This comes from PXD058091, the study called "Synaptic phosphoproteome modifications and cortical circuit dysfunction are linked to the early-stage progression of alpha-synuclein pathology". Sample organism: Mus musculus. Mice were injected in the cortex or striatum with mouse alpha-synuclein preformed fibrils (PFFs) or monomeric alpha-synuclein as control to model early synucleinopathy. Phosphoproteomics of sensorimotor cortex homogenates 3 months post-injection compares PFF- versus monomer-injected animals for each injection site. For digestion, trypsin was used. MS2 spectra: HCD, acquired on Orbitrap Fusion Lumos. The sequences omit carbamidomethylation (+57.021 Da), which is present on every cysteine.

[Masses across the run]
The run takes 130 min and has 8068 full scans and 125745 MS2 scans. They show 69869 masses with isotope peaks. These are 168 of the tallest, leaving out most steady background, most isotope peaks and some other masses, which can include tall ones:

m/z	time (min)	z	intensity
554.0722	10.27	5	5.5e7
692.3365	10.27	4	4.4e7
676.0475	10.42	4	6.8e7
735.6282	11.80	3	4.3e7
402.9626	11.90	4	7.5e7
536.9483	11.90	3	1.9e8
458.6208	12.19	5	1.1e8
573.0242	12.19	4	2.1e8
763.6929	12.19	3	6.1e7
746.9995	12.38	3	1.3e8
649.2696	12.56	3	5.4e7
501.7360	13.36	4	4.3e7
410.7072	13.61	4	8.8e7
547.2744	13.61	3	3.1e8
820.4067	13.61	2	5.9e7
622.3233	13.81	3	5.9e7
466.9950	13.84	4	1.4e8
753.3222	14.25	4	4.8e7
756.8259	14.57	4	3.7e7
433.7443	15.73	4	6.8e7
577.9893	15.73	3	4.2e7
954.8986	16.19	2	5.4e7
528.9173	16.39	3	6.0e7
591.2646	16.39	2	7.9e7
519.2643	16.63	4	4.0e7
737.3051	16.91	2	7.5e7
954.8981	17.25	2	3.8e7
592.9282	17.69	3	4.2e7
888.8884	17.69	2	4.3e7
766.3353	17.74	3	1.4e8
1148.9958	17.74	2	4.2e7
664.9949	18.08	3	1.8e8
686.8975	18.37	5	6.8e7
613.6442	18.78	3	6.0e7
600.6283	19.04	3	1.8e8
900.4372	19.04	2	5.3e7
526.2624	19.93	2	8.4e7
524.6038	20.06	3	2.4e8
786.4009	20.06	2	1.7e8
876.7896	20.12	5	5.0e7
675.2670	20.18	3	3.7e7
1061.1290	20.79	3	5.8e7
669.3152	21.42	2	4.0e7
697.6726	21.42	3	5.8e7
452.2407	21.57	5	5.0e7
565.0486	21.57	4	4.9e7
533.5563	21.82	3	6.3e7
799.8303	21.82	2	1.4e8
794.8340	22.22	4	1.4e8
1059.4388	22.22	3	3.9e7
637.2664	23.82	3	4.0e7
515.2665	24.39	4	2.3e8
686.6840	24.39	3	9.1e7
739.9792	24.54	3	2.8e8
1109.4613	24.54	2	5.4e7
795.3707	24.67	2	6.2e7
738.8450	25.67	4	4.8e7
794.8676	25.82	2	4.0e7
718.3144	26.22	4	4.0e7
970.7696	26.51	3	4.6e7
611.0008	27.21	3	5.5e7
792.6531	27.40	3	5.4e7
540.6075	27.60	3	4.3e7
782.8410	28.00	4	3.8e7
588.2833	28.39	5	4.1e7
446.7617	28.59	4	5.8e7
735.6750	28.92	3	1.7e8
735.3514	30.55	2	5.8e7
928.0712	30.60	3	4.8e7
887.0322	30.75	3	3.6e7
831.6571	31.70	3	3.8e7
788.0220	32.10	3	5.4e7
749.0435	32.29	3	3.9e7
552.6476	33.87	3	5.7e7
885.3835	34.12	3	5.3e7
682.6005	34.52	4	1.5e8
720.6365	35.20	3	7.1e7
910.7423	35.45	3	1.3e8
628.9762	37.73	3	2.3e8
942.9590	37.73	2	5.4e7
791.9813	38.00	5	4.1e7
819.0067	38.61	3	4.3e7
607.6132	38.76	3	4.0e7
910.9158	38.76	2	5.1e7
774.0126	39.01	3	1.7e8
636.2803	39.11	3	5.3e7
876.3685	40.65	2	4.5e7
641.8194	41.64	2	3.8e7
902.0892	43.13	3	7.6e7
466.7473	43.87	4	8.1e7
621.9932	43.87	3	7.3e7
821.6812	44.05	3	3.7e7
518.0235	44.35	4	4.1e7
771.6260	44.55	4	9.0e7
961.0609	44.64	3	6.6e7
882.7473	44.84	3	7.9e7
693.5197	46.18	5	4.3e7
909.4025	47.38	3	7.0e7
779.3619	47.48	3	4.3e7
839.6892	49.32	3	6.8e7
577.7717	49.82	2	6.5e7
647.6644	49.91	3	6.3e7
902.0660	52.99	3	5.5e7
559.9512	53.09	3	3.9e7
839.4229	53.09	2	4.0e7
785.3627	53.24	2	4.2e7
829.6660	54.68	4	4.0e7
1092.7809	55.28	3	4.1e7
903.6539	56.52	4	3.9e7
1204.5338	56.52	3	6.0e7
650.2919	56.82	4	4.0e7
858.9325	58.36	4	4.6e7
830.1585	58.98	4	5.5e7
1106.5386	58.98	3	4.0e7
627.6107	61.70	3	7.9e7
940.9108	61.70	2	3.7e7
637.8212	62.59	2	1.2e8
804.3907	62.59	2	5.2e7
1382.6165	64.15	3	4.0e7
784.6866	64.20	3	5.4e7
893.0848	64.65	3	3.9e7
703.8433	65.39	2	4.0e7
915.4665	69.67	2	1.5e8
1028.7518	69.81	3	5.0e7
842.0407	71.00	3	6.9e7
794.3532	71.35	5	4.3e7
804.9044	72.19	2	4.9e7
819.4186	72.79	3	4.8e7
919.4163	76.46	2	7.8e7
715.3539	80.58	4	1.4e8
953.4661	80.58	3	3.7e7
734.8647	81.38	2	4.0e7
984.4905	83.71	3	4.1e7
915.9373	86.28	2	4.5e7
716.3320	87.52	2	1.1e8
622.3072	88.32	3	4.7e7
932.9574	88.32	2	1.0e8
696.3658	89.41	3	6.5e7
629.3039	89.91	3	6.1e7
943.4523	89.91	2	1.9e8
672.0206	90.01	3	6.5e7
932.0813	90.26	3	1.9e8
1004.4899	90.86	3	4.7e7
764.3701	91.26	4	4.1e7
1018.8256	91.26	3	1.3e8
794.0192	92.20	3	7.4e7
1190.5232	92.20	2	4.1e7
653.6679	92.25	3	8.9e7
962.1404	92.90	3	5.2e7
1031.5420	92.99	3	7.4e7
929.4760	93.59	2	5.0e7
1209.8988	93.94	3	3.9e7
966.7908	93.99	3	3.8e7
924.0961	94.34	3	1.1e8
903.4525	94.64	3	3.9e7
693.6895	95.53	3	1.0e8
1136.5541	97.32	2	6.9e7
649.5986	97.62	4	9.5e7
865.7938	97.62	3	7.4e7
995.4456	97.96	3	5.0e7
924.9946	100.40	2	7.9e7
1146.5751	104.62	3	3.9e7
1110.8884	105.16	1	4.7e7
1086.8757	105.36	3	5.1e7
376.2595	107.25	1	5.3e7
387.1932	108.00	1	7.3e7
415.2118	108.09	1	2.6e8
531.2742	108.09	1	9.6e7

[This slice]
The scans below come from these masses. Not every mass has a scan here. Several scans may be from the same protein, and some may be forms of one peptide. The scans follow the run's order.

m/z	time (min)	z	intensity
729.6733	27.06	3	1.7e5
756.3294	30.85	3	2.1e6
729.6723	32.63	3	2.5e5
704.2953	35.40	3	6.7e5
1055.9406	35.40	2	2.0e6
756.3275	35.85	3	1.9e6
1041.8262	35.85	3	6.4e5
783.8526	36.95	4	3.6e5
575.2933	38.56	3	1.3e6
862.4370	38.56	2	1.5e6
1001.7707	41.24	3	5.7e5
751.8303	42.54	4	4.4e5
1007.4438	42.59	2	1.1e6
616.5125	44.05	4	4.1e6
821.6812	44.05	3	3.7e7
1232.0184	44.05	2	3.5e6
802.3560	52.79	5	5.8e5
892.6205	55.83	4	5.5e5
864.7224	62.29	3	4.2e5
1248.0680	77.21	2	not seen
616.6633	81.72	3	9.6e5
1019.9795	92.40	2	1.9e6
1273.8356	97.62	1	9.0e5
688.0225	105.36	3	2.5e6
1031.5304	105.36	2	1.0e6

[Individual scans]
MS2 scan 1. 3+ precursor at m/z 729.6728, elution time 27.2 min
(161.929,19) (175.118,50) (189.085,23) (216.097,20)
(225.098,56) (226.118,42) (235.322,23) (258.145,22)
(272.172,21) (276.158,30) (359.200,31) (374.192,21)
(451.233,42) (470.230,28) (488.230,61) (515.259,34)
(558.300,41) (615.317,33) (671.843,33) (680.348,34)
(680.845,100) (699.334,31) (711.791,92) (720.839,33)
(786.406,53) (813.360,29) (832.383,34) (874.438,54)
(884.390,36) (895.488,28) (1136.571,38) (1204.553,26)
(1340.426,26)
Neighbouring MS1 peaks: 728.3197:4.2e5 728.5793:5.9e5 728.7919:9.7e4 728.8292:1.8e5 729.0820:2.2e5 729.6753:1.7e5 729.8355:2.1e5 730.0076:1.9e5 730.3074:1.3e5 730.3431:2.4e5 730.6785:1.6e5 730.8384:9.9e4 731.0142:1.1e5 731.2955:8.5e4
Assignments: [(175.118, "y1"), (359.200, "y3"), (813.360, "y7"), (884.390, "y8"), (558.300, "b5"), (874.438, "b8"), (1204.553, "b11"), (515.259, "y5-H3PO4"), (786.406, "y8-H3PO4"), (258.145, "internal VAS")]
Suggested sequence: RQSSVTSQSQDVASLSS(ph)PSR, moderate, 65%; else RQSSVTSQSQDVASLS(ph)SPSR, very low, 25%
Protein: Calcium-transporting ATPase (Atp2b2, S4R1C4)

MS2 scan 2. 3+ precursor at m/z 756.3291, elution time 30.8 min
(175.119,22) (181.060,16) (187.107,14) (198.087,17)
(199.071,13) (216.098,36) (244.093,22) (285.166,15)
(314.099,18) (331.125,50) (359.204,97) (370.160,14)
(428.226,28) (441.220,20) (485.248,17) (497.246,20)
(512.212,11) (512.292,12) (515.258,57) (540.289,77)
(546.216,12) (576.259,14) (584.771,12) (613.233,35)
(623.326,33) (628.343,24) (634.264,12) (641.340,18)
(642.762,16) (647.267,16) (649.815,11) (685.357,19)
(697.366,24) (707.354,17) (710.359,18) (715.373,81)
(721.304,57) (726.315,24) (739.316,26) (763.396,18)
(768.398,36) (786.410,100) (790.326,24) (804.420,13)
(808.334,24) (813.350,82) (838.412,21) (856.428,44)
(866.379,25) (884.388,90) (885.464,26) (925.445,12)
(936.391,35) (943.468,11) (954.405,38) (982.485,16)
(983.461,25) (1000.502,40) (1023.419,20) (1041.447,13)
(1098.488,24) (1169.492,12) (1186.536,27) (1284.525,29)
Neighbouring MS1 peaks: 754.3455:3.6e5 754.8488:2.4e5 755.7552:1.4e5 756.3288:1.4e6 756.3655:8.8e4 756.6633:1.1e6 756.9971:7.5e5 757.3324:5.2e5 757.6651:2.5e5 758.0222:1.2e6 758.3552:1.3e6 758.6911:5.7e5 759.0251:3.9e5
Assignments: [(175.119, "y1"), (359.204, "y3"), (613.233, "y5"), (726.315, "y6"), (813.350, "y7"), (884.388, "y8"), (983.461, "y9"), (1098.488, "y10"), (285.166, "b2"), (739.316, "b6"), (370.160, "b6^2+"), (954.405, "b8"), (1041.447, "b9"), (1169.492, "b10"), (1284.525, "b11"), (642.762, "b11^2+"), (428.226, "y4-H3PO4"), (515.258, "y5-H3PO4"), (628.343, "y6-H3PO4"), (715.373, "y7-H3PO4"), (786.410, "y8-H3PO4"), (866.379, "y8-H2O"), (885.464, "y9-H3PO4"), (1000.502, "y10-H3PO4"), (441.220, "b4-H3PO4"), (540.289, "b5-H3PO4"), (641.340, "b6-H3PO4"), (721.304, "b6-H2O"), (808.334, "b7-H2O"), (856.428, "b8-H3PO4"), (936.391, "b8-H2O"), (943.468, "b9-H3PO4"), (1023.419, "b9-H2O"), (512.212, "b9-H2O^2+"), (1186.536, "b11-H3PO4"), (198.087, "internal QS-H2O"), (216.098, "internal QS"), (244.093, "internal QD"), (331.125, "internal SQD")]
Suggested sequence: RQSS(ph)VTSQSQDVASLSS(ph)PSR, low, 55%; else RQS(ph)SVTSQSQDVASLSS(ph)PSR, low, 40%
Protein: Calcium-transporting ATPase (Atp2b2, S4R1C4)

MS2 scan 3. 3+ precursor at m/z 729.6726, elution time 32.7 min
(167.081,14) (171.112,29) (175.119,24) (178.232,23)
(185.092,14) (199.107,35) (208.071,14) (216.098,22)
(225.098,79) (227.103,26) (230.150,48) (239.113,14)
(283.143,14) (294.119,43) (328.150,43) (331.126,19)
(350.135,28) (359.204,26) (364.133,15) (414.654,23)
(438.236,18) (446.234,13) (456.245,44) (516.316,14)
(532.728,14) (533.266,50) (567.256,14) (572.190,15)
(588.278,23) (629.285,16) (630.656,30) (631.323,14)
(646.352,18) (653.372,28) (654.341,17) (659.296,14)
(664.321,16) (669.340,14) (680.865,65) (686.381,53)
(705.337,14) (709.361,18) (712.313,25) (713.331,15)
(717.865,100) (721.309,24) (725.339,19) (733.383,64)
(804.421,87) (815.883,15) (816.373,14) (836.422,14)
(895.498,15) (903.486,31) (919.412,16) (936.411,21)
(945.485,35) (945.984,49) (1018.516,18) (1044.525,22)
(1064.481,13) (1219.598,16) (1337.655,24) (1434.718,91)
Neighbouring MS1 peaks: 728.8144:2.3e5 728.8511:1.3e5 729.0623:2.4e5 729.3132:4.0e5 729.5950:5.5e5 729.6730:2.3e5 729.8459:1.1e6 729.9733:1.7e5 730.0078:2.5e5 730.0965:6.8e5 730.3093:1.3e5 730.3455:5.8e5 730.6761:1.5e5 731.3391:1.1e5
Assignments: [(175.119, "y1"), (359.204, "y3"), (446.234, "y4"), (533.266, "y5"), (646.352, "y6"), (733.383, "y7"), (804.421, "y8"), (903.486, "y9"), (1018.516, "y10"), (721.309, "b6-H2O"), (331.126, "internal SQD")]
Suggested sequence: RQSS(ph)VTSQSQDVASLSSPSR, low, 40%; else RQS(ph)SVTSQSQDVASLSSPSR, very low, 30%; else RQSSVT(ph)SQSQDVASLSSPSR, very low, 10%; else RQSSVTS(ph)QSQDVASLSSPSR, very low, 5%
Protein: Calcium-transporting ATPase (Atp2b2, S4R1C4)

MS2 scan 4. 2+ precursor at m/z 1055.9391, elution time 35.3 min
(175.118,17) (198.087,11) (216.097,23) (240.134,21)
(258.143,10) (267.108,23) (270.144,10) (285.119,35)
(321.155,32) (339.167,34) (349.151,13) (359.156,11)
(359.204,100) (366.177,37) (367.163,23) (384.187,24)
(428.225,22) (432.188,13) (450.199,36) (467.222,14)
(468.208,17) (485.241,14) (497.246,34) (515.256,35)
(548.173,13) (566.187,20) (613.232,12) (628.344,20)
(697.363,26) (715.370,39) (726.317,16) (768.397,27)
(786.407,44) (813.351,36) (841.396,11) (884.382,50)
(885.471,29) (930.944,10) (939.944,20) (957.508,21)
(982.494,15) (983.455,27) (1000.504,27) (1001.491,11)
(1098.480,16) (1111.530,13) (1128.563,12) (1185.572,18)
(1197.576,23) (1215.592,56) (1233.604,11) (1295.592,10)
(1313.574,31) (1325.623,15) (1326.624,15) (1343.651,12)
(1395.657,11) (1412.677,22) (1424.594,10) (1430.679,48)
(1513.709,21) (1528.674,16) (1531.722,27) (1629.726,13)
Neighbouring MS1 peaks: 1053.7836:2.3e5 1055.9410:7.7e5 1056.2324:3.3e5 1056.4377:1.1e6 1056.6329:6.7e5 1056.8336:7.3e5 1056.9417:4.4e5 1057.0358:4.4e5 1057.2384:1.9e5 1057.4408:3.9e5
Assignments: [(175.118, "y1"), (359.204, "y3"), (613.232, "y5"), (726.317, "y6"), (813.351, "y7"), (884.382, "y8"), (983.455, "y9"), (1098.480, "y10"), (1313.574, "y12"), (1528.674, "y14"), (1629.726, "y15"), (216.097, "b2"), (428.225, "y4-H3PO4"), (515.256, "y5-H3PO4"), (628.344, "y6-H3PO4"), (715.370, "y7-H3PO4"), (786.407, "y8-H3PO4"), (885.471, "y9-H3PO4"), (1000.504, "y10-H3PO4"), (1128.563, "y11-H3PO4"), (1215.592, "y12-H3PO4"), (1343.651, "y13-H3PO4"), (1424.594, "y13-NH3"), (1430.679, "y14-H3PO4"), (1531.722, "y15-H3PO4"), (198.087, "b2-H2O"), (285.119, "b3-H3PO4"), (384.187, "b4-H3PO4"), (485.241, "b5-H3PO4"), (566.187, "b5-NH3"), (240.134, "internal VAS-H2O"), (258.143, "internal VAS")]
Suggested sequence: QSS(ph)VTSQSQDVASLSS(ph)PSR, high, 90%; else QS(ph)SVTSQSQDVASLSS(ph)PSR, very low, 10%
Protein: Calcium-transporting ATPase (Atp2b2, S4R1C4)

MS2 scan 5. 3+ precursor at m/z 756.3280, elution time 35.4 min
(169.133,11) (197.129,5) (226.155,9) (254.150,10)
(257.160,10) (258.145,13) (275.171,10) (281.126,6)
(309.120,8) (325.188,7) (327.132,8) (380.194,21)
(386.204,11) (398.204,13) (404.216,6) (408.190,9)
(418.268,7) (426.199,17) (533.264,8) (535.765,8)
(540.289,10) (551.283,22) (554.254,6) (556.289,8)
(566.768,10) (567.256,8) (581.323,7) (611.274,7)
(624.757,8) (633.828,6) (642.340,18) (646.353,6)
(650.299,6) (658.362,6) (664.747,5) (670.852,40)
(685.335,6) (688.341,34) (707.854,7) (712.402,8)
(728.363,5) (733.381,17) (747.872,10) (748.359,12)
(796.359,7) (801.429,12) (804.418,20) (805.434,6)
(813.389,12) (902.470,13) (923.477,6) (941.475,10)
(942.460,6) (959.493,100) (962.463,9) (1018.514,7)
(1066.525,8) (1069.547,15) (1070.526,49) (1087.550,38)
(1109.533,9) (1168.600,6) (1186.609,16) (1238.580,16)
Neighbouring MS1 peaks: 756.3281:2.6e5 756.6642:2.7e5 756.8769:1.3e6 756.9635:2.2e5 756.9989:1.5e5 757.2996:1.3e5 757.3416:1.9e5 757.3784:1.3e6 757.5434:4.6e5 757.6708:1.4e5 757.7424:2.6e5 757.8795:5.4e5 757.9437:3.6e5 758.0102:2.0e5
Assignments: [(533.264, "y5"), (646.353, "y6"), (733.381, "y7"), (804.418, "y8"), (1018.514, "y10"), (540.289, "b5-H3PO4"), (728.363, "b7-H3PO4")]
Suggested sequence: RQSS(ph)VTSQS(ph)QDVASLSSPSR, very low, 30%; else RQS(ph)SVTSQS(ph)QDVASLSSPSR, very low, 25%; else RQSSVT(ph)SQS(ph)QDVASLSSPSR, very low, 10%; else RQSSVTS(ph)QS(ph)QDVASLSSPSR, very low, 10%
Protein: Calcium-transporting ATPase (Atp2b2, S4R1C4), if the peptide is right
Likely interfering peptide: GDGPVQGTIHFEQK [z=2] - y2 275.171, b5 426.199, y4 551.283, b6 554.254, b7 611.274, y5 688.341, y7 902.470, y8 959.493, b10 962.463, y9 1087.550, b11 1109.533, b12 1238.580

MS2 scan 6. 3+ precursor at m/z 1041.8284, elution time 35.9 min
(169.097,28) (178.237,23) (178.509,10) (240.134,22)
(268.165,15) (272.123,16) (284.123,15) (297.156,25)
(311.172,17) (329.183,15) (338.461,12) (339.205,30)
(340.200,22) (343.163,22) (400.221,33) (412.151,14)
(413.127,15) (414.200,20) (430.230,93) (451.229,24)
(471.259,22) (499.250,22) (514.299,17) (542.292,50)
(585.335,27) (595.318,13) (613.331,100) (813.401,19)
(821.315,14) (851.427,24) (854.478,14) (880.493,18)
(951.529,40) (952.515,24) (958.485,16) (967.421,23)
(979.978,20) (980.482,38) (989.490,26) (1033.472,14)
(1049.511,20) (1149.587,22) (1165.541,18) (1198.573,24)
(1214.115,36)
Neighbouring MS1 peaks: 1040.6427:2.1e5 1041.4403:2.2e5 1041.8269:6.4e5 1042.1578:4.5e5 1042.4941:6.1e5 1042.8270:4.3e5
Assignments: [(430.230, "y4"), (967.421, "y9"), (329.183, "b3"), (400.221, "b4"), (471.259, "b5"), (542.292, "b6"), (613.331, "b7"), (880.493, "b10"), (951.529, "b11"), (979.978, "b21^2+"), (499.250, "y5-H3PO4"), (311.172, "b3-H2O"), (595.318, "b7-H2O"), (514.299, "a6"), (585.335, "a7"), (169.097, "internal AP"), (240.134, "internal AAP"), (268.165, "internal PAV"), (272.123, "internal AEA"), (284.123, "internal PGE"), (297.156, "internal PAQ"), (339.205, "internal APAV"), (343.163, "internal AEAA"), (451.229, "internal PGPAQ"), (980.482, "b21^2+ iso1")]
Suggested sequence: KAEAAAAPAVAPGPAQPGHVS(ph)PTPATTS(ph)PGEK, moderate, 75%; else KAEAAAAPAVAPGPAQPGHVSPT(ph)PATTS(ph)PGEK, very low, 10%
Protein: Numb-like protein (Numbl, O08919)

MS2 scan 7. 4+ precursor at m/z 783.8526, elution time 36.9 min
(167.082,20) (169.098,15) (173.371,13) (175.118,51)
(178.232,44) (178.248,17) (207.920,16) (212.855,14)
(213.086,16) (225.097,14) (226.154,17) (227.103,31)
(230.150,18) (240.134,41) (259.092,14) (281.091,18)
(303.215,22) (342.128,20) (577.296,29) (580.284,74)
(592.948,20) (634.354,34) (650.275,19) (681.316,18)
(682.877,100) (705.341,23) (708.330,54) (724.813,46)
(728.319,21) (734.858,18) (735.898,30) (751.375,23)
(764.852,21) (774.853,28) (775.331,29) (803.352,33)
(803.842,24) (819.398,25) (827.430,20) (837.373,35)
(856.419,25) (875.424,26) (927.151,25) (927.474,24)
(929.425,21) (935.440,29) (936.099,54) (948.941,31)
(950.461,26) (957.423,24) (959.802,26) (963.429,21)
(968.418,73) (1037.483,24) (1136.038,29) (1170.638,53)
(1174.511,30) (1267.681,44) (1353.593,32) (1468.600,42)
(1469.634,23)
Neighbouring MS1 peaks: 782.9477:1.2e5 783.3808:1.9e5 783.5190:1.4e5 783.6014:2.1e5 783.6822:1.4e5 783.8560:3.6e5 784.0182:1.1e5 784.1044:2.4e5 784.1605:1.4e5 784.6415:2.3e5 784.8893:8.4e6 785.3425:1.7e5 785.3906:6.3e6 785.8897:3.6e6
Assignments: [(175.118, "y1"), (577.296, "y5"), (708.330, "y6"), (837.373, "y7"), (950.461, "y8"), (1037.483, "y9"), (1353.593, "y13"), (1468.600, "y14"), (803.352, "y15^2+"), (230.150, "b2"), (827.430, "b8")]
Suggested sequence: KTPEGRASPALGS(ph)GHHDGSGDSLEMSSLDR isolated at M+1, low, 50%; else KTPEGRAS(ph)PALGSGHHDGSGDSLEMSSLDR isolated at M+1, very low, 35%
Protein: Mitochondrial import receptor subunit TOM70 (Tomm70, Q9CZW5)

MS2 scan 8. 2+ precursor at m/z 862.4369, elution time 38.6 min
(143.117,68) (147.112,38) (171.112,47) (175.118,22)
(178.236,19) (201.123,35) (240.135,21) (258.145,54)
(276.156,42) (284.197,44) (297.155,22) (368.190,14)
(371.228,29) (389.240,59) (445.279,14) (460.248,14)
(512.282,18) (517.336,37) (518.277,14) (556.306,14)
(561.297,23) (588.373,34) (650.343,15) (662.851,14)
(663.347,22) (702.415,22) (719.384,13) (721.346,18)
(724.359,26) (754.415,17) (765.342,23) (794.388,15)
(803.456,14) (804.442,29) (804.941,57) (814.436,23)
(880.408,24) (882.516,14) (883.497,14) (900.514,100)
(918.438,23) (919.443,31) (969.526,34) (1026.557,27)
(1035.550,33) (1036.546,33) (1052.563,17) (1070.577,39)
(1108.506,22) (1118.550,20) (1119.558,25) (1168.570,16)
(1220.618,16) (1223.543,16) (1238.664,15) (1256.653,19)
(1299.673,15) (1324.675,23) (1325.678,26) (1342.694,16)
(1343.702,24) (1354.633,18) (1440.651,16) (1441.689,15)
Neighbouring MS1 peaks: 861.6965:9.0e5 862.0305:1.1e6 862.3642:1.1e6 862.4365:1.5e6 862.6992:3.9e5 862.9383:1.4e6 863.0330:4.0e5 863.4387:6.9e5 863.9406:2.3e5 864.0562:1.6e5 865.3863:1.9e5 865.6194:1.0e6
Assignments: [(147.112, "y1"), (276.156, "y2"), (389.240, "y3"), (517.336, "y4"), (588.373, "y5"), (702.415, "y6"), (803.456, "y7"), (900.514, "y8"), (1168.570, "y10"), (1440.651, "y13"), (171.112, "b2"), (284.197, "b3"), (371.228, "b4"), (556.306, "b6"), (258.145, "y2-H2O"), (882.516, "y8-H2O"), (883.497, "y8-NH3"), (969.526, "y9-H3PO4"), (1070.577, "y10-H3PO4"), (1342.694, "y13-H3PO4"), (143.117, "a2"), (201.123, "internal LS"), (512.282, "internal PTNAK"), (1343.702, "y13-H3PO4 iso1")]
Suggested sequence: GLLSGQTS(ph)PTNAKLEK, very high, 98%
Protein: BLOC-1-related complex subunit 5 (Borcs5, Q9D920)

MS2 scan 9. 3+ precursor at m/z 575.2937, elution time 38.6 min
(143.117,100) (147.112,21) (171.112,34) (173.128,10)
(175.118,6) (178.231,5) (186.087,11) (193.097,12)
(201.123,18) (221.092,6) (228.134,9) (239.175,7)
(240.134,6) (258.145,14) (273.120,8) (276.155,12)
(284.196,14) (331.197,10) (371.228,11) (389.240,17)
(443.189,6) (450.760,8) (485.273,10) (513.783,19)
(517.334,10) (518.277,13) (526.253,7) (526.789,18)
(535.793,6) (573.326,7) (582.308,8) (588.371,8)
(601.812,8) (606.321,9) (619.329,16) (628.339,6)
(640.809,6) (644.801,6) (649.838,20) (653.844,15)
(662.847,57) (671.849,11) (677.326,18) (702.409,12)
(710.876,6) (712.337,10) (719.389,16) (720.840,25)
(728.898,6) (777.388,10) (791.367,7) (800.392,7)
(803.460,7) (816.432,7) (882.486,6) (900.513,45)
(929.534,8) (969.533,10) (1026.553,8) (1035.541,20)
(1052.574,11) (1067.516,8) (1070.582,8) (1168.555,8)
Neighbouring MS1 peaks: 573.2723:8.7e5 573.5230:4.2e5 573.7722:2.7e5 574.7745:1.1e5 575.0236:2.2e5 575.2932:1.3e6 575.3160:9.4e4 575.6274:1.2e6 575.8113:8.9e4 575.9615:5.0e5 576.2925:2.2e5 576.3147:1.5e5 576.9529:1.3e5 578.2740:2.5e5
The same neutral mass as scan 8, at another charge and at about the same time. Recurring here: scan 8's y2, y3, y4, y5, y6, y7, y8 and y10.
Assignments: [(147.112, "y1"), (276.155, "y2"), (389.240, "y3"), (517.334, "y4"), (588.371, "y5"), (702.409, "y6"), (803.460, "y7"), (900.513, "y8"), (450.760, "y8^2+"), (1067.516, "y9"), (1168.555, "y10"), (677.326, "y12^2+"), (720.840, "y13^2+"), (777.388, "y14^2+"), (171.112, "b2"), (284.196, "b3"), (371.228, "b4"), (258.145, "y2-H2O"), (969.533, "y9-H3PO4"), (485.273, "y9-H3PO4^2+"), (1070.582, "y10-H3PO4"), (535.793, "y10-H3PO4^2+"), (628.339, "y12-H3PO4^2+"), (671.849, "y13-H3PO4^2+"), (619.329, "b13-H3PO4^2+"), (143.117, "a2"), (173.128, "internal LS-CO"), (186.087, "internal GQ"), (201.123, "internal LS"), (273.120, "internal SGQ")]
Suggested sequence: GLLSGQTS(ph)PTNAKLEK, very high, 99%
Protein: BLOC-1-related complex subunit 5 (Borcs5, Q9D920)

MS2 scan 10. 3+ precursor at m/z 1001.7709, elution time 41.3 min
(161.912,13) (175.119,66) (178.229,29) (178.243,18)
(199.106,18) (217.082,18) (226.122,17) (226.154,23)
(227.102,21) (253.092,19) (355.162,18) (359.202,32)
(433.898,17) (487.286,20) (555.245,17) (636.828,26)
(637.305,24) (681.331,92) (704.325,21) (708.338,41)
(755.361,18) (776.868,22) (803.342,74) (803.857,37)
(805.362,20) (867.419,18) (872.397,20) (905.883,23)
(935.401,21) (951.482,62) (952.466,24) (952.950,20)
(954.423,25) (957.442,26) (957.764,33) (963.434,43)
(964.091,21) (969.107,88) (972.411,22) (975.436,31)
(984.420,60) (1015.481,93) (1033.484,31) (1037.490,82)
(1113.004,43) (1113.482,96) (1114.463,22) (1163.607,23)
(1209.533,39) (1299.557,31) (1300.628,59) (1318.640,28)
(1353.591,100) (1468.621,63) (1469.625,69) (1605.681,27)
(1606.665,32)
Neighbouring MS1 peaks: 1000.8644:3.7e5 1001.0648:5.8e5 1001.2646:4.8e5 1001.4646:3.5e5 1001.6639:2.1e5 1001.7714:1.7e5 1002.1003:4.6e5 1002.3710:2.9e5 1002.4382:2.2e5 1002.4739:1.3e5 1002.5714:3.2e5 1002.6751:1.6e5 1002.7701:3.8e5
Assignments: [(175.119, "y1"), (708.338, "y6"), (1037.490, "y9"), (1209.533, "y11"), (1353.591, "y13"), (1468.621, "y14"), (1605.681, "y15"), (803.342, "y15^2+"), (972.411, "y19^2+"), (1113.004, "y22^2+"), (199.106, "b2"), (681.331, "b7-H3PO4"), (1300.628, "b14-H3PO4"), (776.868, "b16-H3PO4^2+"), (969.107, "precursor-H3PO4^3+"), (227.102, "internal PE"), (253.092, "internal HD"), (1469.625, "y14 iso1")]
Suggested sequence: TPEGRAS(ph)PALGSGHHDGSGDSLEMSSLDR, moderate, 80%; else T(ph)PEGRASPALGSGHHDGSGDSLEMSSLDR, very low, 10%
Protein: Mitochondrial import receptor subunit TOM70 (Tomm70, Q9CZW5)

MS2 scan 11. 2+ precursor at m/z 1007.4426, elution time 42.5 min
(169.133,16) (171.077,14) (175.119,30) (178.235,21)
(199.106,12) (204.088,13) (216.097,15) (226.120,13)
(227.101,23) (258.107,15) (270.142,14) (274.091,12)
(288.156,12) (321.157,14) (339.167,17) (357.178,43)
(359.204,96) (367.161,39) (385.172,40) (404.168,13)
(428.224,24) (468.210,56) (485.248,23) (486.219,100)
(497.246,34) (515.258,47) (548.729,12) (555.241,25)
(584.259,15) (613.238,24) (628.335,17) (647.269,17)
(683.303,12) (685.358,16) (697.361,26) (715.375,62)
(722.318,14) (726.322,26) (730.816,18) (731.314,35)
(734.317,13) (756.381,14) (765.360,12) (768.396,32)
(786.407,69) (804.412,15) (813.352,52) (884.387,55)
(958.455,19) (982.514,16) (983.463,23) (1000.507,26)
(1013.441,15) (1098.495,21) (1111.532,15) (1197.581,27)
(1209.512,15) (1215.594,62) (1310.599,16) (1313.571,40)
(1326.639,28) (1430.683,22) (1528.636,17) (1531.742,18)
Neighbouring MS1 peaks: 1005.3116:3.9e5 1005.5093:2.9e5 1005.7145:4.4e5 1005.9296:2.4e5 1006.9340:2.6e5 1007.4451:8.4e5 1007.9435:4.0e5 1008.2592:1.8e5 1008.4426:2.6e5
Compared with scan 4, the neutral mass is about 96.99 Da lighter. The peaks in common include that scan's y3, y5, y6, y7, y8, y9, y10 and y12.
Assignments: [(175.119, "y1"), (359.204, "y3"), (613.238, "y5"), (726.322, "y6"), (813.352, "y7"), (884.387, "y8"), (983.463, "y9"), (1098.495, "y10"), (1313.571, "y12"), (385.172, "b4"), (486.219, "b5"), (428.224, "y4-H3PO4"), (515.258, "y5-H3PO4"), (628.335, "y6-H3PO4"), (715.375, "y7-H3PO4"), (786.407, "y8-H3PO4"), (1000.507, "y10-H3PO4"), (1209.512, "y11-NH3"), (1215.594, "y12-H3PO4"), (1430.683, "y14-H3PO4"), (1531.742, "y15-H3PO4"), (367.161, "b4-H2O"), (468.210, "b5-H2O"), (555.241, "b6-H2O"), (683.303, "b7-H2O"), (171.077, "a2"), (258.107, "a3"), (357.178, "a4"), (958.455, "precursor-H3PO4^2+"), (216.097, "internal SQ"), (270.142, "internal SVT-H2O"), (288.156, "internal SVT")]
Suggested sequence: (pyro)-QSSVTSQSQDVASLSS(ph)PSR, very high, 98%
Protein: Calcium-transporting ATPase (Atp2b2, S4R1C4)

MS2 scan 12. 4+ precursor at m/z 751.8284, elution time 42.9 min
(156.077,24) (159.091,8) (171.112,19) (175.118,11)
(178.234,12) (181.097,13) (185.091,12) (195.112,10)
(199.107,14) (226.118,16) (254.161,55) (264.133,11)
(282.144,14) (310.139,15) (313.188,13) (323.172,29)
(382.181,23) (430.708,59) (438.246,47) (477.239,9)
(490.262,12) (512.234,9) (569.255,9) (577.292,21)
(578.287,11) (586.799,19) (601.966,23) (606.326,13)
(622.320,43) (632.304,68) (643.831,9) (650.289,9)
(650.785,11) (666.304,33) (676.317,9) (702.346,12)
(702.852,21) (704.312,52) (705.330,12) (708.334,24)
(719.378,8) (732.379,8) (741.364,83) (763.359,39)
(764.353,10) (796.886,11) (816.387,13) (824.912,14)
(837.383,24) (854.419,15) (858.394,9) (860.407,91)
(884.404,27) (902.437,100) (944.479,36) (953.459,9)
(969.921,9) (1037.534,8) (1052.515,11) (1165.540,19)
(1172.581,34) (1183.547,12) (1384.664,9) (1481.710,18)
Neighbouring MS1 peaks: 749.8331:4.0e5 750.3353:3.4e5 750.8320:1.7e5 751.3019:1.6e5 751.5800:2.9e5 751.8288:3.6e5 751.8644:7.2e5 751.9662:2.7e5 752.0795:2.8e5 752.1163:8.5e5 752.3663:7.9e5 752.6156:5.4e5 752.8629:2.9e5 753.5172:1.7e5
Assignments: [(175.118, "y1"), (490.262, "y4"), (577.292, "y5"), (708.334, "y6"), (837.383, "y7"), (181.097, "b2-H3PO4"), (310.139, "b3-H3PO4")]
Suggested sequence: T(ph)PEGRASPALGSGHHDGSGDSLEMSSLDR isolated at M+1, low, 40%; else TPEGRAS(ph)PALGSGHHDGSGDSLEMSSLDR isolated at M+1, very low, 30%; else TPEGRASPALGSGHHDGSGDS(ph)LEMSSLDR isolated at M+1, very low, 5%; else TPEGRASPALGSGHHDGS(ph)GDSLEMSSLDR isolated at M+1, very low, 5%
Protein: Mitochondrial import receptor subunit TOM70 (Tomm70, Q9CZW5)

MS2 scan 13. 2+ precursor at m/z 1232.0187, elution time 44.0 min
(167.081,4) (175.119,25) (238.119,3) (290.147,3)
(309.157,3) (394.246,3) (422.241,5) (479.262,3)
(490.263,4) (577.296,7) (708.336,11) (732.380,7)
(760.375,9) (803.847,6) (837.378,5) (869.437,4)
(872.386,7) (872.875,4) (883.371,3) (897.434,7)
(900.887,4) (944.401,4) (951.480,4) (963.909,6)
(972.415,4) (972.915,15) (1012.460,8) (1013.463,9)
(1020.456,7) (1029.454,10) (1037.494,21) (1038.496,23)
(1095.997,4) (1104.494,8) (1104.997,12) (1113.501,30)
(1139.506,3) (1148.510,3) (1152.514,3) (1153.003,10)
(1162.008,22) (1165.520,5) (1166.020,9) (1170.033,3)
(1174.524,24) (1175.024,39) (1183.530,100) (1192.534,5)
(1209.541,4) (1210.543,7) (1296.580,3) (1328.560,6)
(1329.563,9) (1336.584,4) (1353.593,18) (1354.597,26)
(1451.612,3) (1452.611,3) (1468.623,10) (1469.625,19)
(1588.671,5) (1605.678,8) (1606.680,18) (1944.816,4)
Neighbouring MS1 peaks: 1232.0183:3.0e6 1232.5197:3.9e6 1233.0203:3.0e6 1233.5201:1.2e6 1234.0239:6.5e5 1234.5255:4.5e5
Assignments: [(175.119, "y1"), (290.147, "y2"), (490.263, "y4"), (577.296, "y5"), (708.336, "y6"), (837.378, "y7"), (1037.494, "y9"), (1152.514, "y10"), (1209.541, "y11"), (1296.580, "y12"), (1353.593, "y13"), (1468.623, "y14"), (1605.678, "y15"), (972.415, "y19^2+"), (1020.456, "y9-NH3"), (1336.584, "y13-NH3"), (1451.612, "y14-NH3"), (1588.671, "y15-NH3"), (963.909, "y19-NH3^2+"), (1104.494, "y22-NH3^2+"), (238.119, "b3-H3PO4"), (309.157, "b4-H3PO4"), (422.241, "b5-H3PO4"), (479.262, "b6-H3PO4"), (760.375, "b9-H3PO4"), (897.434, "b10-H3PO4"), (1012.460, "b11-H3PO4"), (1328.560, "b15-H3PO4"), (1013.463, "b11-H3PO4 iso1"), (1038.496, "y9 iso1"), (1104.997, "y22-NH3^2+ iso1"), (1329.563, "b15-H3PO4 iso1"), (1354.597, "y13 iso1"), (1452.611, "y14-NH3 iso1")]
Suggested sequence: AS(ph)PALGSGHHDGSGDSLEMSSLDR, very high, 99%
Protein: Mitochondrial import receptor subunit TOM70 (Tomm70, Q9CZW5)

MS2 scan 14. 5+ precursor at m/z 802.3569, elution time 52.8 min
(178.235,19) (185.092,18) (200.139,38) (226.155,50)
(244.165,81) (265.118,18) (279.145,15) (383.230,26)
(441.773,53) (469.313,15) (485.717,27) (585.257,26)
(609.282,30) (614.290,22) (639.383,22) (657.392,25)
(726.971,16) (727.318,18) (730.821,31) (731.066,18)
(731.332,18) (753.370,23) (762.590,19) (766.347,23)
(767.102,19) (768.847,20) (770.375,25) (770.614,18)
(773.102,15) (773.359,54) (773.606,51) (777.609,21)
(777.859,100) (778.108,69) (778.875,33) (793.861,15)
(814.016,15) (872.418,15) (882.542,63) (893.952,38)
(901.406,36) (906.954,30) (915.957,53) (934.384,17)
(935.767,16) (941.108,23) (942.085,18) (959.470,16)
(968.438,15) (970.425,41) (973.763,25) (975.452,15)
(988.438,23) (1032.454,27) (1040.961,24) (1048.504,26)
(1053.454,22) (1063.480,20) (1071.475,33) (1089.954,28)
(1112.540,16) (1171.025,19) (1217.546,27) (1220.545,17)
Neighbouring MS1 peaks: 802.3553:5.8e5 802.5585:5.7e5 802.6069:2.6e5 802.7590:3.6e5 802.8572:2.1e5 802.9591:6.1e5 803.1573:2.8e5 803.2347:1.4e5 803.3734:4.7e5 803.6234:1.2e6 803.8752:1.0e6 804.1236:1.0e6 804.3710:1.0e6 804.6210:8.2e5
Assignments: [(244.165, "y2"), (469.313, "y4"), (657.392, "y6"), (882.542, "y8"), (441.773, "y8^2+"), (614.290, "b5"), (901.406, "b8"), (988.438, "b9"), (226.155, "y2-H2O"), (639.383, "y6-H2O"), (1220.545, "y21-NH3^2+"), (970.425, "b9-H2O"), (485.717, "b9-H2O^2+"), (1071.475, "b10-H3PO4"), (265.118, "a2"), (383.230, "internal PSVV")]
Suggested sequence: YELHAGTEST(ph)PSVVVHVCDSDMEEEEDPKTSPKPK, very low, 35%; else YELHAGTESTPS(ph)VVVHVCDSDMEEEEDPKTSPKPK, very low, 15%; else YELHAGTESTPSVVVHVCDS(ph)DMEEEEDPKTSPKPK, very low, 5%
Protein: Calcipressin-2 (Rcan2, Q9JHG2), if the peptide is right

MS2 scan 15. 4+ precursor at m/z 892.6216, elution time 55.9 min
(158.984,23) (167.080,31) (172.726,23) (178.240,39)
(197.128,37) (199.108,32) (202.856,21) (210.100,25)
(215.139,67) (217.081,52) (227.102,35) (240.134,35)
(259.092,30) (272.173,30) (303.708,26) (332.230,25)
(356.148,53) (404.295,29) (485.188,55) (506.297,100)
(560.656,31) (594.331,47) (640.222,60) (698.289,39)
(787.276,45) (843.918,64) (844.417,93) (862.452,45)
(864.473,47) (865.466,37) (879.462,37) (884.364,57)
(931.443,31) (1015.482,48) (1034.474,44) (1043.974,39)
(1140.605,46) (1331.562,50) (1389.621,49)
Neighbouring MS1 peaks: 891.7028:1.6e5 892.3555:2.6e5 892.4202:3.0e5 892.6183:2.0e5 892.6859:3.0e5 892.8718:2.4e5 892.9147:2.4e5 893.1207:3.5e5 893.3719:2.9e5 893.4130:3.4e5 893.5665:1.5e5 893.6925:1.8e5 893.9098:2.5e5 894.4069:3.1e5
Assignments: no ion series assigned
Suggested sequence: unidentified

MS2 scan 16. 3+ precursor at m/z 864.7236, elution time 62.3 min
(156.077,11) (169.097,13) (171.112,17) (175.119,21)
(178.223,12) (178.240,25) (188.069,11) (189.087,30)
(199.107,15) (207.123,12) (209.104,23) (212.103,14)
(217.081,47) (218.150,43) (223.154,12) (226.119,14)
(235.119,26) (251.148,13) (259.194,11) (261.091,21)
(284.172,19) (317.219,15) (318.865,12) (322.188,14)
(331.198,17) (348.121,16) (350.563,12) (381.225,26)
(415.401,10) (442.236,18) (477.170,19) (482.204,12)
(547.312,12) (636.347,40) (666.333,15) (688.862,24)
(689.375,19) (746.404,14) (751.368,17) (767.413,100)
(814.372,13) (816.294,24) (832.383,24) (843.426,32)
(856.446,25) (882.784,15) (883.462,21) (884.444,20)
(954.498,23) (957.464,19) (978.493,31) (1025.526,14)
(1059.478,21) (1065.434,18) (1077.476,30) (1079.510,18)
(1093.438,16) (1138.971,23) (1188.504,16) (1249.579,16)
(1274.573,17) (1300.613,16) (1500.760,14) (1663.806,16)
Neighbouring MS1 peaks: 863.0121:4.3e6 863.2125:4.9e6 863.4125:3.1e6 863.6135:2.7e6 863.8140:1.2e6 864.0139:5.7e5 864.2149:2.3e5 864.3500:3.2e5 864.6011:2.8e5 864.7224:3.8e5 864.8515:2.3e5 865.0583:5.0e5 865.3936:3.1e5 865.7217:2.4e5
Assignments: [(218.150, "y2"), (317.219, "y3"), (547.312, "y5"), (746.404, "y7"), (883.462, "y8"), (442.236, "y8^2+"), (954.498, "y9"), (1025.526, "y10"), (1300.613, "y12"), (1663.806, "y15"), (832.383, "y15^2+"), (957.464, "y17^2+"), (217.081, "b2"), (348.121, "b3"), (477.170, "b4"), (816.294, "b7"), (1274.573, "b11-H2O"), (1065.434, "b19-NH3^2+"), (189.087, "a2"), (322.188, "internal AHL")]
Suggested sequence: SEMEMAHLYSLCDAAHAQTEVAK, very high, 99%
Protein: Mitochondrial import receptor subunit TOM70 (Tomm70, Q9CZW5)

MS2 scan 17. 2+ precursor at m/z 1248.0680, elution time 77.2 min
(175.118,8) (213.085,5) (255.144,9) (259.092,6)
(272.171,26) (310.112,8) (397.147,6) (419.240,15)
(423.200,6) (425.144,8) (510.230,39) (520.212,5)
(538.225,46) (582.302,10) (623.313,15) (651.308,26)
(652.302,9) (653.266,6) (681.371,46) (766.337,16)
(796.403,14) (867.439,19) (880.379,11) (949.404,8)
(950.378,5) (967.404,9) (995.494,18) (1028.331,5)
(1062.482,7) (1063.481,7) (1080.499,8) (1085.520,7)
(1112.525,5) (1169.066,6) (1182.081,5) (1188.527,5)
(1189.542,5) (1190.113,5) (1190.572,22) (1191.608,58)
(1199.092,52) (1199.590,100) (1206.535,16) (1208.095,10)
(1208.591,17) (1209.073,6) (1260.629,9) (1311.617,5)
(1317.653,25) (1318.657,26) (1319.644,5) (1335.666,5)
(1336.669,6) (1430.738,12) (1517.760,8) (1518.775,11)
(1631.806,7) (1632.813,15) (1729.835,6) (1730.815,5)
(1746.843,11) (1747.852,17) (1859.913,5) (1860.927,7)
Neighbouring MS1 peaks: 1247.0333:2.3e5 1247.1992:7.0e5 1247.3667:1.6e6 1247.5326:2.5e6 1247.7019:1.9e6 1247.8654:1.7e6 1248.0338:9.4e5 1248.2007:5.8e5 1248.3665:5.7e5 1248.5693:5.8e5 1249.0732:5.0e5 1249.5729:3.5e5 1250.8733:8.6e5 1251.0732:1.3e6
Assignments: [(175.118, "y1"), (272.171, "y2"), (419.240, "y3"), (582.302, "y4"), (681.371, "y5"), (796.403, "y6"), (867.439, "y7"), (995.494, "y8"), (1191.608, "y10"), (1335.666, "y12"), (538.225, "b5"), (651.308, "b6"), (255.144, "y2-NH3"), (1260.629, "y11-H2O"), (1317.653, "y12-H2O"), (1430.738, "y13-H2O"), (1517.760, "y14-H3PO4"), (1631.806, "y15-H3PO4"), (520.212, "b5-H2O"), (510.230, "a5"), (623.313, "a6"), (310.112, "internal DGH"), (423.200, "internal DGHL"), (425.144, "internal DDGH"), (1318.657, "y12-H2O iso1"), (1336.669, "y12 iso1"), (1518.775, "y14-H3PO4 iso1"), (1632.813, "y15-H3PO4 iso1")]
Suggested sequence: LDDGHLNNS(ph)LGSPVQADVYFPR isolated at M+1, high, 90%
Protein: Galectin-related protein (Lgalsl, Q8VED9)

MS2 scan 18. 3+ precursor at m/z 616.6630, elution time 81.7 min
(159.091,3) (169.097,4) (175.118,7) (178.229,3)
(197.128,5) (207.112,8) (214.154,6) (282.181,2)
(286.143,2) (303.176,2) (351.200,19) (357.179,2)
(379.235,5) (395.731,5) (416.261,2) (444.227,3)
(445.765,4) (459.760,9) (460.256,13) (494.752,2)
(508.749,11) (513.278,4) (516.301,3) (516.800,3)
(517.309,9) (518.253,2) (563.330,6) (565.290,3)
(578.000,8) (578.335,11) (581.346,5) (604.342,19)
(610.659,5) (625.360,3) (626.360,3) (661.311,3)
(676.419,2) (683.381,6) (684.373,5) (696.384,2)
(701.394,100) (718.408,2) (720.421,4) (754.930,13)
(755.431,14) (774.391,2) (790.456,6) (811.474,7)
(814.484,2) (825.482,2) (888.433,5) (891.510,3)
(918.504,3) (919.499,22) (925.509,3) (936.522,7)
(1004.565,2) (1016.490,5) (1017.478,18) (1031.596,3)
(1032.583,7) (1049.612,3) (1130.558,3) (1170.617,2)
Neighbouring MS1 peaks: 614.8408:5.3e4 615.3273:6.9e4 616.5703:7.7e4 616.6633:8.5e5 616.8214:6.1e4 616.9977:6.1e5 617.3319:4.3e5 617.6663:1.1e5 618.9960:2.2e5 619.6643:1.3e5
Assignments: [(175.118, "y1"), (303.176, "y2"), (416.261, "y3"), (517.309, "y4"), (604.342, "y5"), (701.394, "y6"), (351.200, "y6^2+"), (814.484, "y7"), (720.421, "y12^2+"), (683.381, "y6-H2O"), (684.373, "y6-NH3"), (925.509, "y8-H2O"), (754.930, "y13-H3PO4^2+"), (811.474, "y14-H3PO4^2+"), (661.311, "b5-NH3"), (774.391, "b6-NH3"), (888.433, "b7-NH3"), (444.227, "b7-H2O^2+"), (936.522, "b8-H3PO4"), (1016.490, "b8-H2O"), (1017.478, "b8-NH3"), (508.749, "b8-H2O^2+"), (1049.612, "b9-H3PO4"), (1130.558, "b9-NH3"), (565.290, "b9-H2O^2+"), (214.154, "a2"), (610.659, "precursor-H2O^3+"), (357.179, "internal LNE"), (513.278, "internal RLNE"), (755.431, "y13-H3PO4^2+ iso1")]
Suggested sequence: QLS(ph)LRLNELPSTLQR, very high, 99%
Protein: Numb-like protein (Numbl, O08919)

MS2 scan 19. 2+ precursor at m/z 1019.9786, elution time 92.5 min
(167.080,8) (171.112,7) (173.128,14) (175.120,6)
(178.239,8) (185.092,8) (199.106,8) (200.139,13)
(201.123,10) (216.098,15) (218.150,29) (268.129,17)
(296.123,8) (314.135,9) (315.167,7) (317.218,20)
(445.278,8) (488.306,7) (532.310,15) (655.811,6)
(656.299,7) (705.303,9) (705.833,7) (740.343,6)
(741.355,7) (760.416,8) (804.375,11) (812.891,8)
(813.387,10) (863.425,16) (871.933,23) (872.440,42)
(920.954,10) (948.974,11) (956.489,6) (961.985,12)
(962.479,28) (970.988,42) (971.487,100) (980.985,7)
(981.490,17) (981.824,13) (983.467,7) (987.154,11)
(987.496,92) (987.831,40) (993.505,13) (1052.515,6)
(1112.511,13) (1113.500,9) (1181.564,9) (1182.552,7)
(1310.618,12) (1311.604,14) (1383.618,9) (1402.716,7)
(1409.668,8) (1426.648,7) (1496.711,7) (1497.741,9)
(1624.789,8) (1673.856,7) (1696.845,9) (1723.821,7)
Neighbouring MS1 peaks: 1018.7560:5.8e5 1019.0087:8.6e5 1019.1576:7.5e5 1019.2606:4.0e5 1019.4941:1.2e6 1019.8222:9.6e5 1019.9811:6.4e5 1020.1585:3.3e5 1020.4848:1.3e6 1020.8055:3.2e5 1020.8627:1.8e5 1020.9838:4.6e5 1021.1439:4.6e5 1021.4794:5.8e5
Assignments: [(218.150, "y2"), (317.218, "y3"), (445.278, "y4"), (532.310, "y5"), (760.416, "y7"), (1673.856, "y14"), (199.106, "b2"), (200.139, "y2-H2O"), (201.123, "y2-NH3"), (872.440, "y8-NH3"), (871.933, "y15-H3PO4^2+"), (268.129, "b3-H3PO4"), (1052.515, "b9-H3PO4"), (1181.564, "b10-H3PO4"), (1310.618, "b11-H3PO4"), (655.811, "b11-H3PO4^2+"), (1409.668, "b12-H3PO4"), (1496.711, "b13-H3PO4"), (1624.789, "b14-H3PO4"), (812.891, "b14-H3PO4^2+"), (1723.821, "b15-H3PO4"), (171.112, "a2"), (970.988, "precursor-H3PO4^2+"), (315.167, "internal VSQ"), (813.387, "b14-H3PO4^2+ iso1")]
Suggested sequence: TPS(ph)EAERWLEEVSQVAK, high, 90%; else T(ph)PSEAERWLEEVSQVAK, very low, 5%
Protein: Numb-like protein (Numbl, O08919)

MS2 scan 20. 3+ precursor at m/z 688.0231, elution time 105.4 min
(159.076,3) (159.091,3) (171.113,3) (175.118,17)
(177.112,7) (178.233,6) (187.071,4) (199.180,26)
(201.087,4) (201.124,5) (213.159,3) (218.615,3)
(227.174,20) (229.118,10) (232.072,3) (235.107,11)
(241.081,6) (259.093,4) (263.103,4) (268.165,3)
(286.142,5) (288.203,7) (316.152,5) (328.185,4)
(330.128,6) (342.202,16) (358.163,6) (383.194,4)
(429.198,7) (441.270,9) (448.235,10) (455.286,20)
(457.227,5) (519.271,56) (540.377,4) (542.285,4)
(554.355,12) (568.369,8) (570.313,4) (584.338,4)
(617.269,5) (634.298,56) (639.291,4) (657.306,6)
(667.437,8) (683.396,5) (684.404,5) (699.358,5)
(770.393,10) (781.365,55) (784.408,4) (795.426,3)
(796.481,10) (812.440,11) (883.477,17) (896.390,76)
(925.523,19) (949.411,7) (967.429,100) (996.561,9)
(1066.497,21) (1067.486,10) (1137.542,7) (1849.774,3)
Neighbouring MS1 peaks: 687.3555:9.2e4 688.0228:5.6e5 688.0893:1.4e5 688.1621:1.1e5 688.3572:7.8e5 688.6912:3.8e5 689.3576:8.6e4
Assignments: [(175.118, "y1"), (288.203, "y2"), (448.235, "y3"), (519.271, "y4"), (634.298, "y5"), (781.365, "y6"), (896.390, "y7"), (967.429, "y8"), (1066.497, "y9"), (1137.542, "y10"), (227.174, "b2"), (455.286, "b4"), (568.369, "b5"), (667.437, "b6"), (796.481, "b7"), (925.523, "b8"), (996.561, "b9"), (617.269, "y5-NH3"), (949.411, "y8-H2O"), (199.180, "a2"), (540.377, "a5"), (159.076, "internal AD-CO"), (171.113, "internal AV"), (187.071, "internal AD"), (201.087, "internal EA"), (201.124, "internal LD-CO"), (213.159, "internal LV"), (229.118, "internal LD"), (235.107, "internal DF-CO"), (241.081, "internal EE-H2O"), (259.093, "internal EE"), (263.103, "internal DF"), (286.142, "internal VAD"), (328.185, "internal DLV"), (330.128, "internal EEA"), (342.202, "internal LLD"), (358.163, "internal VEE"), (429.198, "internal VEEA"), (441.270, "internal LDLV"), (457.227, "internal DLVE")]
Suggested sequence: ILLDLVEEAVADFDACIR, very high, 98%
Protein: Mitochondrial import receptor subunit TOM70 (Tomm70, Q9CZW5)

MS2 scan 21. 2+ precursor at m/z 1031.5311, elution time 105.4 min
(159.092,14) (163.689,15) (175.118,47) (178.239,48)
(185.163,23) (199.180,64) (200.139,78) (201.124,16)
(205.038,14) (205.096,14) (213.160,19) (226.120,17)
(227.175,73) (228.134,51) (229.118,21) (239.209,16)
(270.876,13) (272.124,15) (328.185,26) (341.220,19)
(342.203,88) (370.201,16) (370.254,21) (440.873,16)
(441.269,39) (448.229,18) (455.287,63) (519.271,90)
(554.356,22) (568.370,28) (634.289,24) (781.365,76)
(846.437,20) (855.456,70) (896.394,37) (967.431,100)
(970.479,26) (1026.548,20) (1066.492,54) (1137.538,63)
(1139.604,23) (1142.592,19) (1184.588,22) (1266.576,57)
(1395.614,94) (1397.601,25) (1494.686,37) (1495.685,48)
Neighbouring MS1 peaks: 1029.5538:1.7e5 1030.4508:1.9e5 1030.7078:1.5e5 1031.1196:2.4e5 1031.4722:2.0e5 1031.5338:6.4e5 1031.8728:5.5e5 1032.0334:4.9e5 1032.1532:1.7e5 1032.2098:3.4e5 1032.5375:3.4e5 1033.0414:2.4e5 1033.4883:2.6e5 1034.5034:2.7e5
The same neutral mass as scan 20, in a different charge state and at about the same time. The peaks in common include scan 20's y3, y4, y5, y6, y7, y8, y9 and y10.
Assignments: [(175.118, "y1"), (448.229, "y3"), (519.271, "y4"), (634.289, "y5"), (781.365, "y6"), (896.394, "y7"), (967.431, "y8"), (1066.492, "y9"), (1137.538, "y10"), (1266.576, "y11"), (1395.614, "y12"), (1494.686, "y13"), (227.175, "b2"), (455.287, "b4"), (568.370, "b5"), (199.180, "a2"), (185.163, "internal LV-CO"), (201.124, "internal LD-CO"), (213.160, "internal LV"), (229.118, "internal LD"), (328.185, "internal DLV"), (342.203, "internal LLD"), (441.269, "internal LDLV"), (1495.685, "y13 iso1")]
Suggested sequence: ILLDLVEEAVADFDACIR, very high, 98%
Protein: Mitochondrial import receptor subunit TOM70 (Tomm70, Q9CZW5)

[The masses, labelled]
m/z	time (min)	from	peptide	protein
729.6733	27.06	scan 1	RQSSVTSQSQDVASLSS(ph)PSR (site uncertain)	Atp2b2
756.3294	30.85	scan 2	RQSS(ph)VTSQSQDVASLSS(ph)PSR (site uncertain)	Atp2b2
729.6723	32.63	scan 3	RQSS(ph)VTSQSQDVASLSSPSR (site uncertain)	Atp2b2
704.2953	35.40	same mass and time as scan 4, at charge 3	QSS(ph)VTSQSQDVASLSS(ph)PSR (site uncertain)	Atp2b2
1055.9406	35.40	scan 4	QSS(ph)VTSQSQDVASLSS(ph)PSR (site uncertain)	Atp2b2
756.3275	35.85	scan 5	RQSS(ph)VTSQS(ph)QDVASLSSPSR (only a guess)	Atp2b2, if the peptide is right
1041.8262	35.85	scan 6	KAEAAAAPAVAPGPAQPGHVS(ph)PTPATTS(ph)PGEK (site uncertain)	Numbl
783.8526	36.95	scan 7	KTPEGRASPALGS(ph)GHHDGSGDSLEMSSLDR isolated at M+1 (site uncertain)	Tomm70
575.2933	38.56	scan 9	GLLSGQTS(ph)PTNAKLEK	Borcs5
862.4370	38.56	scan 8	GLLSGQTS(ph)PTNAKLEK	Borcs5
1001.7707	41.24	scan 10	TPEGRAS(ph)PALGSGHHDGSGDSLEMSSLDR (site uncertain)	Tomm70
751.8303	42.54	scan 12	T(ph)PEGRASPALGSGHHDGSGDSLEMSSLDR isolated at M+1 (site uncertain)	Tomm70
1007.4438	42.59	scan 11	(pyro)-QSSVTSQSQDVASLSS(ph)PSR	Atp2b2
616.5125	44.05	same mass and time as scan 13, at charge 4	AS(ph)PALGSGHHDGSGDSLEMSSLDR	Tomm70
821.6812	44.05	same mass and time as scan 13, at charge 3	AS(ph)PALGSGHHDGSGDSLEMSSLDR	Tomm70
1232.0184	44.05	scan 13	AS(ph)PALGSGHHDGSGDSLEMSSLDR	Tomm70
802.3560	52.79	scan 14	YELHAGTEST(ph)PSVVVHVCDSDMEEEEDPKTSPKPK (only a guess)	Rcan2, if the peptide is right
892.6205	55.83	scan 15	unassigned	-
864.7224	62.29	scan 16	SEMEMAHLYSLCDAAHAQTEVAK	Tomm70
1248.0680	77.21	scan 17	LDDGHLNNS(ph)LGSPVQADVYFPR isolated at M+1	Lgalsl
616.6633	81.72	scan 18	QLS(ph)LRLNELPSTLQR	Numbl
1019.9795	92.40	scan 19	TPS(ph)EAERWLEEVSQVAK (site uncertain)	Numbl
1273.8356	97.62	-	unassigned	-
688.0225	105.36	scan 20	ILLDLVEEAVADFDACIR	Tomm70
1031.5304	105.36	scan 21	ILLDLVEEAVADFDACIR	Tomm70

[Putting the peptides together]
- Scans 1, 2, 3, 4 and 11: 2 peptides of Calcium-transporting ATPase (Atp2b2, S4R1C4). These scans cover residues 1114-1133 of its 1154 residues. Scan 5 may belong here too.
- Scans 6, 18 and 19: 3 peptides of Numb-like protein (Numbl, O08919). These scans cover residues 243-274, 322-336 and 409-425 of its 604 residues.
- Scans 7, 10, 12, 13, 16, 20 and 21: 5 peptides of Mitochondrial import receptor subunit TOM70 (Tomm70, Q9CZW5). These scans cover residues 87-116, 415-432 and 580-602 of its 611 residues.